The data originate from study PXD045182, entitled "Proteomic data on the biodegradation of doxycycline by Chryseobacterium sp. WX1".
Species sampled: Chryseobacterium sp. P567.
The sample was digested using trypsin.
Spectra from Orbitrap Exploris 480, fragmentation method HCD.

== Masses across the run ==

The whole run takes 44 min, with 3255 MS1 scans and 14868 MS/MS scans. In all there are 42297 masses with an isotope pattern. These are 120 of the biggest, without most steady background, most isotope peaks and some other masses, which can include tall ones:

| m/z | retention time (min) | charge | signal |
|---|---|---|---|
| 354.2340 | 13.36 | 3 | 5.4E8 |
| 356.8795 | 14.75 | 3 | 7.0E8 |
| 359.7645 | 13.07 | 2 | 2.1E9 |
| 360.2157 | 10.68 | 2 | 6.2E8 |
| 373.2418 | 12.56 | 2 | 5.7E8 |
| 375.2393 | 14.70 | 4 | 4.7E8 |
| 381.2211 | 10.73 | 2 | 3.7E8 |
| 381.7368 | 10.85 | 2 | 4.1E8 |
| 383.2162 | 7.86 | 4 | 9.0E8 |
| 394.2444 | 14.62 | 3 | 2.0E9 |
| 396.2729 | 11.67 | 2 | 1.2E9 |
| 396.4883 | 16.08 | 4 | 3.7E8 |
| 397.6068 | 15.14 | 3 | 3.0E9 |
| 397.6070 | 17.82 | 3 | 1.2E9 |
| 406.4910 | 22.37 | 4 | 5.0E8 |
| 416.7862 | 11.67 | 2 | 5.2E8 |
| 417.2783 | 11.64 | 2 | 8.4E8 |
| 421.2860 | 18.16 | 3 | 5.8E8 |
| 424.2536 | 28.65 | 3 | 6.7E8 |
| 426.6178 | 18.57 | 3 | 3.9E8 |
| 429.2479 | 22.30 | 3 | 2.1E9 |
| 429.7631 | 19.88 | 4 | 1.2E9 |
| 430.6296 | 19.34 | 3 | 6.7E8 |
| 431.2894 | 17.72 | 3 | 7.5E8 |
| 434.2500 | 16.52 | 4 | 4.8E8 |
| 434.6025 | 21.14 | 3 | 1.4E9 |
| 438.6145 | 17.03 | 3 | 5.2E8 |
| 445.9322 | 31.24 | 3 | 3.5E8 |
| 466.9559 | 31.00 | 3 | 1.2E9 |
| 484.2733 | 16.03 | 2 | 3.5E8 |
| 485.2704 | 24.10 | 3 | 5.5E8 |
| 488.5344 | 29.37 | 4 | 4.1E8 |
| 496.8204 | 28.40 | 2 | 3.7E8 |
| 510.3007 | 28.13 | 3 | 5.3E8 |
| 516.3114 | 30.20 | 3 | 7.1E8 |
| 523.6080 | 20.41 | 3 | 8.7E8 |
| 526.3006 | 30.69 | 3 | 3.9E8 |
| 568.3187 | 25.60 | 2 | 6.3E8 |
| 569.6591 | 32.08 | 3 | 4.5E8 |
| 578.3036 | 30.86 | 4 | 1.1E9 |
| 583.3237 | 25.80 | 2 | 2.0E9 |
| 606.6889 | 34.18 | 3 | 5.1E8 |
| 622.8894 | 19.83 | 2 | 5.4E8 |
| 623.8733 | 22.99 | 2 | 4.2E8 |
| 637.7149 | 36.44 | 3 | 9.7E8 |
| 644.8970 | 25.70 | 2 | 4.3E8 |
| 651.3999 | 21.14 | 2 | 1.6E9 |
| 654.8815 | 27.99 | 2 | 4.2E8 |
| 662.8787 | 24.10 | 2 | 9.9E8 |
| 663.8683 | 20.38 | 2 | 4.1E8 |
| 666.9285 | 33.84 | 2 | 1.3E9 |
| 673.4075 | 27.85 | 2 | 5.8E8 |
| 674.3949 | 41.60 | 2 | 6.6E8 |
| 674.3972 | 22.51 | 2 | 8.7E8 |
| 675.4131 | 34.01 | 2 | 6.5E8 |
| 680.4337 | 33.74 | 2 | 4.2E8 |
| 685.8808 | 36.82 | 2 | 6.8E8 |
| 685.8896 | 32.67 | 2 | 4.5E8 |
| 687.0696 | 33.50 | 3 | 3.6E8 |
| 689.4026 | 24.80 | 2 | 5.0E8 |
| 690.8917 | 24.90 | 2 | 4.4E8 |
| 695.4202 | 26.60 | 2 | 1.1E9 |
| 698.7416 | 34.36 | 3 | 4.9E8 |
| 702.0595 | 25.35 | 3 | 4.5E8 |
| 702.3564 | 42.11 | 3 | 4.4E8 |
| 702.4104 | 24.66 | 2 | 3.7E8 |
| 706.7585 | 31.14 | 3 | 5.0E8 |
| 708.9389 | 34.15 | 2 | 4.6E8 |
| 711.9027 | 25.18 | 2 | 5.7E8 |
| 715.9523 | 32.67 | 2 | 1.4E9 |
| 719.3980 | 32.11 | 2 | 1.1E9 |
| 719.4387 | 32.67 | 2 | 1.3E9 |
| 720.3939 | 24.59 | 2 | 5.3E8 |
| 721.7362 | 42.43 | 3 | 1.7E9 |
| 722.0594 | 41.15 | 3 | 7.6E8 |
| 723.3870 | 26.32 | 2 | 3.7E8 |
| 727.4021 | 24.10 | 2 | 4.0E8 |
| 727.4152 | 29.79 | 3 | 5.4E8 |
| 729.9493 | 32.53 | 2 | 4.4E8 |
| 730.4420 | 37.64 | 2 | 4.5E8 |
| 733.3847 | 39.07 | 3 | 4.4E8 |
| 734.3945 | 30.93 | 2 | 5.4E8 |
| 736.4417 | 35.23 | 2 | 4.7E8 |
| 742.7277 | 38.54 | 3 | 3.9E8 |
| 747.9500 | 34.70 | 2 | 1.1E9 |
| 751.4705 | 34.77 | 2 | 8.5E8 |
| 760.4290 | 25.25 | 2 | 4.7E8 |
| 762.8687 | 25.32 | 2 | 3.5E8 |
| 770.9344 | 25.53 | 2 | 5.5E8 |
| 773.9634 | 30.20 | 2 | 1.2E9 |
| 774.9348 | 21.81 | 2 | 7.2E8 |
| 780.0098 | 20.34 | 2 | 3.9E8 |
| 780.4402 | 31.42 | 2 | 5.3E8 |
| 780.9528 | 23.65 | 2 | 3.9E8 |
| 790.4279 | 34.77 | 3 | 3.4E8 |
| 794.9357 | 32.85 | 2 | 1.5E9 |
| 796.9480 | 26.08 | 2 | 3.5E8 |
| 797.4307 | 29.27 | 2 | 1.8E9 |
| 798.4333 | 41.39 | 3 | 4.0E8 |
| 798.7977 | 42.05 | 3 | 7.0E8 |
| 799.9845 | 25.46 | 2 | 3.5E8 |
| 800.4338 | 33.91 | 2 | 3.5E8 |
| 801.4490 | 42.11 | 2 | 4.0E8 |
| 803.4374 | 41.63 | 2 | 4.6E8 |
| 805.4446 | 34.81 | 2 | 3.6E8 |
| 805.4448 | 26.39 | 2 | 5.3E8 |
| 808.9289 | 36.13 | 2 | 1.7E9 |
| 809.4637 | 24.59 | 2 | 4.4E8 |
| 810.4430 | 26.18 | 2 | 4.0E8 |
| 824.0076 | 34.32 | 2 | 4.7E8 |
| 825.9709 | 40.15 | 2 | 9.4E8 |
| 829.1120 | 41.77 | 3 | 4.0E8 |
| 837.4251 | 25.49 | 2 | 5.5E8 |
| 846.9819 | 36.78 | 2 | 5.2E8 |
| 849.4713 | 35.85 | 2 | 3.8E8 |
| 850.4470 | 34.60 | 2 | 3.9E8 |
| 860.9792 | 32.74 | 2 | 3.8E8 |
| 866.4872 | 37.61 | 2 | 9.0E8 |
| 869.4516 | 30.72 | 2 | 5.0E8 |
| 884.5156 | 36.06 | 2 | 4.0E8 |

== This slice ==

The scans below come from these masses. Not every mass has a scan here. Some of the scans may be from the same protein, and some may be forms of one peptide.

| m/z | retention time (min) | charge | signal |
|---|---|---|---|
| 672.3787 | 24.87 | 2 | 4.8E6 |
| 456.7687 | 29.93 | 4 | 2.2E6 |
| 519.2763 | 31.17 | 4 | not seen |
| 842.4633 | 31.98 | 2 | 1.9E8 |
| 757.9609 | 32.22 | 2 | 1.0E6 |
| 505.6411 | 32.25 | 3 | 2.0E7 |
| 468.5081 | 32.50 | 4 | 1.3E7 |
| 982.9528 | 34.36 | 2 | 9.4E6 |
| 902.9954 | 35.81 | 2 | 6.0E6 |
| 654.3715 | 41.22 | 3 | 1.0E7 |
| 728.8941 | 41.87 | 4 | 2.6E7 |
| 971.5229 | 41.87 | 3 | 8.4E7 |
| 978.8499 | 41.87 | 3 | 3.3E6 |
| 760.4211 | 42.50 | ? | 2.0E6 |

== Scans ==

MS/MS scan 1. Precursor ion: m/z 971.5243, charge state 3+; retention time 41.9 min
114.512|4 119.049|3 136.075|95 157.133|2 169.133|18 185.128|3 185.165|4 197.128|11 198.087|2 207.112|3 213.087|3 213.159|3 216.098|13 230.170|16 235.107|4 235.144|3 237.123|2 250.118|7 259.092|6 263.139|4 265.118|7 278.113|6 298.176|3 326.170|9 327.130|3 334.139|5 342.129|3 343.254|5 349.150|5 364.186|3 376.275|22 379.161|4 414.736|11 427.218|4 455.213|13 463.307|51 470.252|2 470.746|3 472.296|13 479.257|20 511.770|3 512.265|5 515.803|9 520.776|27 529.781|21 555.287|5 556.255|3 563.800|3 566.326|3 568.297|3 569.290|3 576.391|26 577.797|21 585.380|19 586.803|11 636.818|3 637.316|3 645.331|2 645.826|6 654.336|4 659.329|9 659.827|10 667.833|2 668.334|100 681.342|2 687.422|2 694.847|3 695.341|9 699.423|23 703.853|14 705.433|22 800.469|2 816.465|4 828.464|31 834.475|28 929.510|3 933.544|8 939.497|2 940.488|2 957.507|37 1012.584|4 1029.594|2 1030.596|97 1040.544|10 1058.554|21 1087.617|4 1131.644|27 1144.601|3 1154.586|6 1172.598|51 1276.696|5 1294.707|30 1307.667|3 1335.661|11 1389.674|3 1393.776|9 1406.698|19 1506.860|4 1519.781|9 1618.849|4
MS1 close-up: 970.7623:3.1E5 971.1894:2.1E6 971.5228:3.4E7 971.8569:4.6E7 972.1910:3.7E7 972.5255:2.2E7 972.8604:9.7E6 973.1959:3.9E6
Peaks accounted for:
1030.596	y(7)
136.075	imm(Y)
1172.598	b(8)
463.307	y(2)
957.507	b(6)
828.464	b(5)
1294.707	y(9)
834.475	y(5)
1131.644	y(8)
576.391	y(3)
699.423	b(4)
705.433	y(4)
376.275	y(1)
1058.554	b(7)
585.380	b(3)
1406.698	b(10)
169.133	int PV-CO
230.170	intact tag
216.098	int TN
455.213	int PVEE
472.296	b(2)
1335.661	b(9)
197.128	int PV
1040.544	b(7)-H2O
326.170	int PVE
515.803	y(7)²⁺
1519.781	b(11)
1393.776	y(10)
933.544	y(6)
250.118	int NY-CO
265.118	int YT
1154.586	b(8)-H2O
278.113	int NY
259.092	int EE
349.150	int NYA
1276.696	y(9)-H2O
343.254	b(1)
235.107	int YA
185.165	int LV-CO
1506.860	y(11)
816.465	y(5)-H2O
1012.584	y(7)-H2O
379.161	int TNY
427.218	int TPVE
1618.849	b(12)
263.139	int VY
235.144	int VY-CO
1389.674	b(10)-NH3
213.159	int LV
568.297	int PVEEI
566.326	y(8)²⁺
1144.601	a(8)
364.186	int VYT
185.128	int AL
1307.667	a(9)
298.176	int TPV
929.510	a(6)
207.112	int YA-CO
800.469	a(5)
198.087	int TN-H2O
237.123	int YT-CO
940.488	b(6)-NH3
687.422	y(4)-H2O
939.497	b(6)-H2O
157.133	int AL-CO
Match: (tmt)-IEINEETNYALVYTPVEEISK(tmt)
Conf.: firm

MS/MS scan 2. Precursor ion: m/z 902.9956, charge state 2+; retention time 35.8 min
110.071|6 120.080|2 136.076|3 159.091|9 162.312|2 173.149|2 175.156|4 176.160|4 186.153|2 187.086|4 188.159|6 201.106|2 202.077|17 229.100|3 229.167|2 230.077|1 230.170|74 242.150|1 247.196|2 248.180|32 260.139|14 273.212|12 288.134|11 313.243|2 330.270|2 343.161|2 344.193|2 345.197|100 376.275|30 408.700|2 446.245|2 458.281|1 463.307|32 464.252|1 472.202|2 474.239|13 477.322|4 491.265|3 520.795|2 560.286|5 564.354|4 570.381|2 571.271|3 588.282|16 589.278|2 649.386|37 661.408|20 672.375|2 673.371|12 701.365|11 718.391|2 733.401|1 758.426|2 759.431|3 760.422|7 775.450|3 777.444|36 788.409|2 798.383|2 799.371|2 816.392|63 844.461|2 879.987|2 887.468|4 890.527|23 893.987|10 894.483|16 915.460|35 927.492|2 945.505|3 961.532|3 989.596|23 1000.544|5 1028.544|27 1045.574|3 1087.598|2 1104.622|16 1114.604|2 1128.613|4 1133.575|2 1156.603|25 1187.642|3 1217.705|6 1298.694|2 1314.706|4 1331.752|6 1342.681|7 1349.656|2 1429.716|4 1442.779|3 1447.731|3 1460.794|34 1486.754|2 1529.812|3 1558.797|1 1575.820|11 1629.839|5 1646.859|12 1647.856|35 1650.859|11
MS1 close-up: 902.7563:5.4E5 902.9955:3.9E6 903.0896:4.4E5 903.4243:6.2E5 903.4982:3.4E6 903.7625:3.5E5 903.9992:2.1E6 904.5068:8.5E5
Peaks accounted for:
345.197	b(1)
230.170	intact tag
816.392	b(5)
649.386	y(3)
777.444	y(4)
915.460	b(6)
1460.794	y(10)
463.307	y(2)
376.275	y(1)
1028.544	b(7)
1156.603	b(8)
989.596	y(6)
890.527	y(5)
1104.622	y(7)
588.282	b(3)
894.483	parent-NH3²⁺
474.239	b(2)
673.371	a(4)
701.365	b(4)
893.987	parent-H2O²⁺
159.091	imm(W)
1342.681	b(9)
760.422	y(4)-NH3
1331.752	y(9)
1217.705	y(8)
560.286	a(3)
1000.544	a(7)
1429.716	b(10)
1128.613	a(8)
887.468	a(6)
1442.779	y(10)-H2O
759.431	y(4)-H2O
446.245	a(2)
1087.598	y(7)-NH3
343.161	int NID
798.383	b(5)-H2O
472.202	int ENID
799.371	b(5)-NH3
242.150	int IQ
Match: (tmt)-N(deam)ENIDVIQWSK(tmt)
Conf.: firm

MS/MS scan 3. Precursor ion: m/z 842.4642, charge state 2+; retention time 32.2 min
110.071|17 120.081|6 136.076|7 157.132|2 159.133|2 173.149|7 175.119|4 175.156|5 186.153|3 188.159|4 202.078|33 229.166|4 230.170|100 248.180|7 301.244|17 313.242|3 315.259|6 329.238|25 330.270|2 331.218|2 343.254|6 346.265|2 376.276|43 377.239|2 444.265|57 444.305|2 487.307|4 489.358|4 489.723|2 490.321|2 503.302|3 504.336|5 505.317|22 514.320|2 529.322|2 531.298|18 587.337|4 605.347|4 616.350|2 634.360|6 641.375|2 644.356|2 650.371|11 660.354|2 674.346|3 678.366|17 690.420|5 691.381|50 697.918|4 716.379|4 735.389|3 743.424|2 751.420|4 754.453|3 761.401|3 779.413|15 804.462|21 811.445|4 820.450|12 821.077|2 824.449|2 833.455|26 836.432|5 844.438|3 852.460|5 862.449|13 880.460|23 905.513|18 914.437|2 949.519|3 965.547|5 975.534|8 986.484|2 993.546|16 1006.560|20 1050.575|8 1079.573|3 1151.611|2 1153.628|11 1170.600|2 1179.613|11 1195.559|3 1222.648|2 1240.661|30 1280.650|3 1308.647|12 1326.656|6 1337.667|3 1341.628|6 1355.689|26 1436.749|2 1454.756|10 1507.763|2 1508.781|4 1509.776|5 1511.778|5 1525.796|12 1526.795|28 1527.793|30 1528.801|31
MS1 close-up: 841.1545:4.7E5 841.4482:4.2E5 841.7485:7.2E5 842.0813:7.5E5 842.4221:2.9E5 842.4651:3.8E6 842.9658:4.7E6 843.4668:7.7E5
Peaks accounted for:
230.170	intact tag
444.265	b(2)
691.381	y(4)
376.276	y(1)
1240.661	y(9)
833.455	parent-H2O²⁺
1355.689	y(10)
329.238	b(1)
880.460	b(6)
505.317	y(2)
804.462	y(5)
1006.560	y(7)
531.298	b(3)
905.513	y(6)
301.244	a(1)
678.366	b(4)
993.546	b(7)
779.413	b(5)
862.449	b(6)-H2O
1308.647	b(10)
650.371	a(4)
1179.613	b(9)
1153.628	y(8)
975.534	b(7)-H2O
1050.575	b(8)
634.360	y(3)
120.081	imm(F)
852.460	a(6)
965.547	a(7)
751.420	a(5)
487.307	y(2)-H2O
761.401	b(5)-H2O
503.302	a(3)
1280.650	a(10)
1337.667	y(10)-H2O
616.350	y(3)-H2O
1151.611	a(9)
1222.648	y(9)-H2O
660.354	b(4)-H2O
Match: (tmt)-VDSFTTIGEEK(tmt)
Conf.: firm

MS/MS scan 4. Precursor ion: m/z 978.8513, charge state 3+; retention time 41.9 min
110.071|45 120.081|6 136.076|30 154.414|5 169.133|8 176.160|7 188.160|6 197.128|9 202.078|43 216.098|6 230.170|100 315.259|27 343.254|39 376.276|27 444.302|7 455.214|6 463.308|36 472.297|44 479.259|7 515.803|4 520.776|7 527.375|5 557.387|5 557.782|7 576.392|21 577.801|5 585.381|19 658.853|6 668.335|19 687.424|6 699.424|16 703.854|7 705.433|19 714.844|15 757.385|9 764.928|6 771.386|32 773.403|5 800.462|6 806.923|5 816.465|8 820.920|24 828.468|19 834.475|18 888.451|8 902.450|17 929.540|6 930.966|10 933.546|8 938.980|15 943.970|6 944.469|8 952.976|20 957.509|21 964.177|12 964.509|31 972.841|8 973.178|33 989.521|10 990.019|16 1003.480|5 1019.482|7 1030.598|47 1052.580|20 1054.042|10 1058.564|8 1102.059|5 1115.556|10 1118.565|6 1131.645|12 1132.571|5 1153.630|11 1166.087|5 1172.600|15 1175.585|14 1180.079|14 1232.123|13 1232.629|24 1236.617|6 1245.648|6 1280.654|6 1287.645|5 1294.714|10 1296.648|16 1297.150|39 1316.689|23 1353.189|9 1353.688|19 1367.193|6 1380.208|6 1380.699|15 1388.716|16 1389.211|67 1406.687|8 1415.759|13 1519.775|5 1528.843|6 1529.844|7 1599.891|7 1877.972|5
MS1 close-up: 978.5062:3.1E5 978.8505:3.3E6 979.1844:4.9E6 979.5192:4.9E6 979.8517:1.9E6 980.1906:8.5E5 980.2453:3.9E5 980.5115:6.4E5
Peaks accounted for: none made
Match: unassigned

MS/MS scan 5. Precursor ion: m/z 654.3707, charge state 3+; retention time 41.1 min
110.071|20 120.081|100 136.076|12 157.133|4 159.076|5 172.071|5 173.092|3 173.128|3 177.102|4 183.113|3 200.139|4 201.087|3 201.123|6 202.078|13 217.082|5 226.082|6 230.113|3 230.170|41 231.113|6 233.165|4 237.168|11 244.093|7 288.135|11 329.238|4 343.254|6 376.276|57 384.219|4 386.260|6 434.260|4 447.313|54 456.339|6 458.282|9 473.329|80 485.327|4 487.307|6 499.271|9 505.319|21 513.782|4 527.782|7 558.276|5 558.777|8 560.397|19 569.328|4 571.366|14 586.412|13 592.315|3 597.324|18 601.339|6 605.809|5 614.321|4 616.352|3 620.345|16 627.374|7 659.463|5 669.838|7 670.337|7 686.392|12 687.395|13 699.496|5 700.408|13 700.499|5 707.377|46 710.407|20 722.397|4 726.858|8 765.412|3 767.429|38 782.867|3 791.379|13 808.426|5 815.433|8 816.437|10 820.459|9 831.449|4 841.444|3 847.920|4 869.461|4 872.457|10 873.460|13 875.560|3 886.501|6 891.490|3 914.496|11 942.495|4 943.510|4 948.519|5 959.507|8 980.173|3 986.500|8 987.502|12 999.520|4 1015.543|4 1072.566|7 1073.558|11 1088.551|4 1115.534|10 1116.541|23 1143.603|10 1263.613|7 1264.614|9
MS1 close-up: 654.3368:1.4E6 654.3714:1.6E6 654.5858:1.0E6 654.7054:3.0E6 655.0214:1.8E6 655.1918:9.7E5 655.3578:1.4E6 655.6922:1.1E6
Peaks accounted for:
120.081	imm(F)
473.329	y(2)
376.276	y(1)
230.170	intact tag
571.366	b(3)
586.412	y(3)
686.392	b(4)
237.168	y(2)²⁺
1115.534	b(8)
872.457	b(6)
986.500	b(7)
815.433	b(5)
343.254	b(1)
456.339	b(2)
699.496	y(4)
Match: (tmt)-LLDDEGNEFILPK(tmt)
Conf.: firm

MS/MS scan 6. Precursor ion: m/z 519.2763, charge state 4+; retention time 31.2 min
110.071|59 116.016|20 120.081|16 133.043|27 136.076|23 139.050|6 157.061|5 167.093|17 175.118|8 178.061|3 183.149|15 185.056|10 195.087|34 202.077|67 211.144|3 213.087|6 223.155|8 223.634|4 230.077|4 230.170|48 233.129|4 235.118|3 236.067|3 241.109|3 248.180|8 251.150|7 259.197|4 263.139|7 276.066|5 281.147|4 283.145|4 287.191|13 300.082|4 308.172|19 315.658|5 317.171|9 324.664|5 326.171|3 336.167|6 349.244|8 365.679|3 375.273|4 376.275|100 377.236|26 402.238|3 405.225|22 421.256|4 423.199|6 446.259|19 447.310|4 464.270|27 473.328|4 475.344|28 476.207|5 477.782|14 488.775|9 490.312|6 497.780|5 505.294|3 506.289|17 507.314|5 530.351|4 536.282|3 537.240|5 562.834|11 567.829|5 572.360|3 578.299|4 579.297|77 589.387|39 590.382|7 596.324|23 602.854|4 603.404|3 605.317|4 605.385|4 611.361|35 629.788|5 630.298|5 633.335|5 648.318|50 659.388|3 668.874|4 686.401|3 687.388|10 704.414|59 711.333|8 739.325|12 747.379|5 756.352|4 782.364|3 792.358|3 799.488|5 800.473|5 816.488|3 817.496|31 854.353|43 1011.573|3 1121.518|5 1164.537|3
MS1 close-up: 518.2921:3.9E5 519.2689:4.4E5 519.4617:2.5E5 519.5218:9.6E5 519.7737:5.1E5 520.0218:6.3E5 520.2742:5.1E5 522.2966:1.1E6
Peaks accounted for:
376.275	y(1)
579.297	b(3)
110.071	imm(H)
230.170	intact tag
854.353	b(5)
589.387	y(3)
475.344	y(2)
464.270	b(2)
133.043	imm(C(cam))
377.236	b(1)
405.225	int PIGH
446.259	b(2)-H2O
308.172	int IGH
120.081	imm(F)
739.325	b(4)
711.333	a(4)
349.244	a(1)
629.788	b(9)²⁺
1121.518	b(8)
799.488	y(5)-NH3
421.256	int IGHL
572.360	y(3)-NH3
326.171	int DPI
686.401	y(4)-NH3
Match: (tmt)-FSDC(cam)DPIGHLNNVK(tmt)
Conf.: firm

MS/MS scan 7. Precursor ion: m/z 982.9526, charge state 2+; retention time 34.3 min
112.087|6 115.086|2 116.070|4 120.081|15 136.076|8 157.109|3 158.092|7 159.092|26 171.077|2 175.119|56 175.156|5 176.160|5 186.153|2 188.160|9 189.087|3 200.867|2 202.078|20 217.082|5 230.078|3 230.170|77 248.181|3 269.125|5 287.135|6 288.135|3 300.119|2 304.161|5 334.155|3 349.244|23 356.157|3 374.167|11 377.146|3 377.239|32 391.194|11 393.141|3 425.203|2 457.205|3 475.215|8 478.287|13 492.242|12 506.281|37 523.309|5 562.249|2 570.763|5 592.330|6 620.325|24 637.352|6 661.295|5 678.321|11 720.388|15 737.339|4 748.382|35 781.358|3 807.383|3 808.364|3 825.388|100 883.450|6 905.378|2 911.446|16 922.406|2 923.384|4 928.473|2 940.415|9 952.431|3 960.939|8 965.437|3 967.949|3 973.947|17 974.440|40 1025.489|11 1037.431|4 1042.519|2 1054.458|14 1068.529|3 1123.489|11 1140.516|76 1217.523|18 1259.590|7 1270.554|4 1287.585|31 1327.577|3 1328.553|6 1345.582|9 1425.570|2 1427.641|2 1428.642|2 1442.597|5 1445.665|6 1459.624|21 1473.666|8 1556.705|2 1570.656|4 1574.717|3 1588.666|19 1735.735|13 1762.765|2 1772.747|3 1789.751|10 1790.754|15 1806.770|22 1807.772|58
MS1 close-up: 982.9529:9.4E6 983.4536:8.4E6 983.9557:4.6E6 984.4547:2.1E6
Peaks accounted for:
825.388	y(6)
230.170	intact tag
1140.516	b(7)
175.119	y(1)
974.440	parent-NH3²⁺
506.281	b(2)
748.382	b(4)
377.239	b(1)
1287.585	b(8)
159.092	imm(W)
620.325	b(3)
349.244	a(1)
1459.624	y(11)
1588.666	y(12)
1217.523	y(9)
973.947	parent-H2O²⁺
911.446	b(5)
120.081	imm(F)
720.388	a(4)
1054.458	y(8)
478.287	a(2)
492.242	y(4)
391.194	y(3)
678.321	y(5)
1123.489	b(7)-NH3
374.167	y(3)-NH3
1025.489	b(6)
1345.582	y(10)
940.415	y(7)
136.076	imm(Y)
475.215	y(4)-NH3
1473.666	b(9)
1259.590	a(8)
158.092	y(1)-NH3
287.135	y(2)-NH3
1445.665	a(9)
592.330	a(3)
883.450	a(5)
1328.553	y(10)-NH3
112.087	imm(R-NH3)
661.295	y(5)-NH3
217.082	int SE
1442.597	y(11)-NH3
304.161	y(2)
1570.656	y(12)-H2O
1270.554	b(8)-NH3
1037.431	y(8)-NH3
923.384	y(7)-NH3
189.087	int TS
334.155	int FW
393.141	int YND
807.383	y(6)-H2O
157.109	y(1)-H2O
808.364	y(6)-NH3
230.078	int ND
377.146	int NDF
288.135	int WT
1327.577	y(10)-H2O
1574.717	b(10)
171.077	int TS-H2O
922.406	y(7)-H2O
1556.705	b(10)-H2O
Match: (tmt)-FENQYNDFWTSER
Conf.: firm

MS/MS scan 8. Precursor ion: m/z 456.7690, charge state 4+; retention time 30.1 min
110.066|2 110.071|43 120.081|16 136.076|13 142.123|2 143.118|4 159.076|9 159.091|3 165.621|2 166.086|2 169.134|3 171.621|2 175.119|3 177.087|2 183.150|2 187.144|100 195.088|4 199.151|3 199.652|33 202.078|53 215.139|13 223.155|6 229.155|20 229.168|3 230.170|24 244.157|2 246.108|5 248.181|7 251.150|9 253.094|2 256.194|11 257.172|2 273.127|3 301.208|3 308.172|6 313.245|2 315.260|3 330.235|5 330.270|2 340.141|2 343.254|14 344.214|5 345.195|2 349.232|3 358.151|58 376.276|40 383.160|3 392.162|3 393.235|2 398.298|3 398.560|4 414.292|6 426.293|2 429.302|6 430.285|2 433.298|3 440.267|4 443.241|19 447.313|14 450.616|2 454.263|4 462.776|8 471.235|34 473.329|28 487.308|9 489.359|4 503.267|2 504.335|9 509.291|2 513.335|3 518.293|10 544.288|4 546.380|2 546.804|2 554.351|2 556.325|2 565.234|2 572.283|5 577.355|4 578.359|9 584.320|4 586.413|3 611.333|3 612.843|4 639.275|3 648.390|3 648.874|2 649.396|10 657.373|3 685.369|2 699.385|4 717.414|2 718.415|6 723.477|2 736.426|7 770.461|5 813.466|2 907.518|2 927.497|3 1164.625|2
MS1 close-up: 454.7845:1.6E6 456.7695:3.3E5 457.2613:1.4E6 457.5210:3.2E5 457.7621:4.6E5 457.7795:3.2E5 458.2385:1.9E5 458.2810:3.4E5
Peaks accounted for:
110.071	imm(H)
376.276	y(1)
230.170	intact tag
518.293	b(7)²⁺
504.335	y(2)
487.308	y(2)-NH3
414.292	b(2)
770.461	b(5)
454.263	b(6)²⁺
301.208	b(1)
611.333	b(8)²⁺
159.091	imm(W)
907.518	b(6)
244.157	y(2)-NH3²⁺
509.291	b(7)-H2O²⁺
Match: (tmt)-AILQDHQWVQK(tmt)
Conf.: good

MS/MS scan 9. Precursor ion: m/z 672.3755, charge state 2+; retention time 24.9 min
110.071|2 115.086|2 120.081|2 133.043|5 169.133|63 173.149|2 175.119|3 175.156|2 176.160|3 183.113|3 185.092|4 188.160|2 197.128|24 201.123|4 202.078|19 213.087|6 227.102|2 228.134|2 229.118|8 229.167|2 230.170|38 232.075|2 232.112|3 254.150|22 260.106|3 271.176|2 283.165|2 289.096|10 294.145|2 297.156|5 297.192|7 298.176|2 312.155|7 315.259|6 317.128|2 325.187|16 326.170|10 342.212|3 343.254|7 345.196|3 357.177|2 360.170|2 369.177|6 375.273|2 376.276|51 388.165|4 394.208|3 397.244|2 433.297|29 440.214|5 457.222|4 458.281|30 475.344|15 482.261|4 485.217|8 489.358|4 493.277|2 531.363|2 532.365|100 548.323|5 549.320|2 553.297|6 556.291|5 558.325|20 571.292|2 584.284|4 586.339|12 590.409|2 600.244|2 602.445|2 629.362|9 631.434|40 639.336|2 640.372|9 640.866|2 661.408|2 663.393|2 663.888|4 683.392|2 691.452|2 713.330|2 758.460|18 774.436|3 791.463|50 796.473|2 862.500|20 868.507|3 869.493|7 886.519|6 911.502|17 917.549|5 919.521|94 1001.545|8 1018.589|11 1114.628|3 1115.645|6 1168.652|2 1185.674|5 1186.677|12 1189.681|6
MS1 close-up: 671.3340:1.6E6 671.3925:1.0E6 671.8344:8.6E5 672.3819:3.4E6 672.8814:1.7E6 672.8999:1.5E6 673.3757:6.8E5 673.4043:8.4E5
Peaks accounted for:
532.365	y(3)
919.521	y(7)
169.133	int PV-CO
376.276	y(1)
791.463	y(5)
631.434	y(4)
230.170	intact tag
197.128	int PV
254.150	int PVG
558.325	y(9)²⁺
862.500	y(6)
325.187	int PVGA
475.344	y(2)
1018.589	y(8)
289.096	int GAC(cam)
326.170	b(3)
229.118	b(2)
485.217	int PVGAC(cam)
312.155	int DPV
1115.645	y(9)
213.087	int DP
369.177	int DPVG
553.297	b(6)
133.043	imm(C(cam))
201.123	a(2)
584.284	int PVGAC(cam)V
482.261	b(5)
185.092	int DP-CO
388.165	int VGAC(cam)
232.112	int C(cam)V-CO
774.436	y(5)-NH3
260.106	int C(cam)V
317.128	int C(cam)VG
713.330	b(7)
298.176	a(3)
232.075	int AC(cam)
228.134	int VGA
Match: IDPVGAC(cam)VGVK(tmt)
Conf.: good

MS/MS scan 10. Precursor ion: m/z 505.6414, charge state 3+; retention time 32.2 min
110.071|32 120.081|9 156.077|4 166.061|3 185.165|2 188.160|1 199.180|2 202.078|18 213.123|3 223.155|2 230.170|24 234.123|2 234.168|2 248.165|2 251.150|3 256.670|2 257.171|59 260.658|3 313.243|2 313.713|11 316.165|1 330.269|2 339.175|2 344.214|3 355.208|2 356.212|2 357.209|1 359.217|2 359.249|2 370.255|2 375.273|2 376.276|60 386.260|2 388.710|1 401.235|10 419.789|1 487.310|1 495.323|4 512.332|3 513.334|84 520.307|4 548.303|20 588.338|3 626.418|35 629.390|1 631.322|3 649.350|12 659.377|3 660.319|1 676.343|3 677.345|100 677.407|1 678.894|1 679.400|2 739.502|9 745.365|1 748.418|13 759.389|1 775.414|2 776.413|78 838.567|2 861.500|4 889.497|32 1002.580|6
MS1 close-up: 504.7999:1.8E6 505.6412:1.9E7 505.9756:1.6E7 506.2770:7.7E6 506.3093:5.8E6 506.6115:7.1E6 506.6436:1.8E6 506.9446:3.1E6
Peaks accounted for:
677.345	b(4)
513.334	y(2)
776.413	b(5)
376.276	y(1)
257.171	y(2)²⁺
626.418	y(3)
889.497	b(6)
110.071	imm(H)
230.170	intact tag
548.303	b(3)
748.418	a(5)
649.350	a(4)
313.713	y(3)²⁺
401.235	b(2)
739.502	y(4)
120.081	imm(F)
1002.580	b(7)
861.500	a(6)
495.323	y(2)-H2O
520.307	a(3)
251.150	int IH
344.214	b(1)
370.255	y(4)²⁺
838.567	y(5)
223.155	int IH-CO
359.249	y(1)-NH3
660.319	b(4)-NH3
759.389	b(5)-NH3
419.789	y(5)²⁺
Match: (tmt)-NGFEVIIHK(tmt)
Conf.: firm

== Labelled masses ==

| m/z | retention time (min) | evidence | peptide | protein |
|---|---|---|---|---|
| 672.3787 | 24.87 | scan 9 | IDPVGAC(cam)VGVK(tmt) | nusA |
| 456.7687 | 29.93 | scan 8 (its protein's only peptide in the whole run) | (tmt)-AILQDHQWVQK(tmt) | NADH:flavin oxidoreductase (A0A411DMD2) (rests on one peptide) |
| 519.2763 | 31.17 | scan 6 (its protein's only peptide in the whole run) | (tmt)-FSDC(cam)DPIGHLNNVK(tmt) | Acyl-CoA thioesterase (A0AAD0YWD9) (rests on one peptide) |
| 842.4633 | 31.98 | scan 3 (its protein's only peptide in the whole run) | (tmt)-VDSFTTIGEEK(tmt) | 3-deoxy-8-phosphooctulonate synthase (A0A411DMZ0) (rests on one peptide) |
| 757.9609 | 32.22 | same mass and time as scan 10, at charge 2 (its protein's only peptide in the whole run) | (tmt)-NGFEVIIHK(tmt) | thrB (rests on one peptide) |
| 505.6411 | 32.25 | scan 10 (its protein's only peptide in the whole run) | (tmt)-NGFEVIIHK(tmt) | thrB (rests on one peptide) |
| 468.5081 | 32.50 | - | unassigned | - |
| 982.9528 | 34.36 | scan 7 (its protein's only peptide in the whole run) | (tmt)-FENQYNDFWTSER | mltG (rests on one peptide) |
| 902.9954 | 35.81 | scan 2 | (tmt)-N(deam)ENIDVIQWSK(tmt) | nusA |
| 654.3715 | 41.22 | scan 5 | (tmt)-LLDDEGNEFILPK(tmt) | nusA |
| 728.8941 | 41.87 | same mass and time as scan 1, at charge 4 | (tmt)-IEINEETNYALVYTPVEEISK(tmt) | nusA |
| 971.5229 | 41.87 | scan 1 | (tmt)-IEINEETNYALVYTPVEEISK(tmt) | nusA |
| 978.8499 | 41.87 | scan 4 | unassigned | - |
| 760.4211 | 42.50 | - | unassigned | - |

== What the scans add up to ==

- Scans 1, 2, 5 and 9: 4 peptides of Transcription termination/antitermination protein NusA (nusA, A0A411DR73, Chryseobacterium indologenes). These scans cover residues 155-167, 248-258, 271-281 and 299-319 of its 411 residues.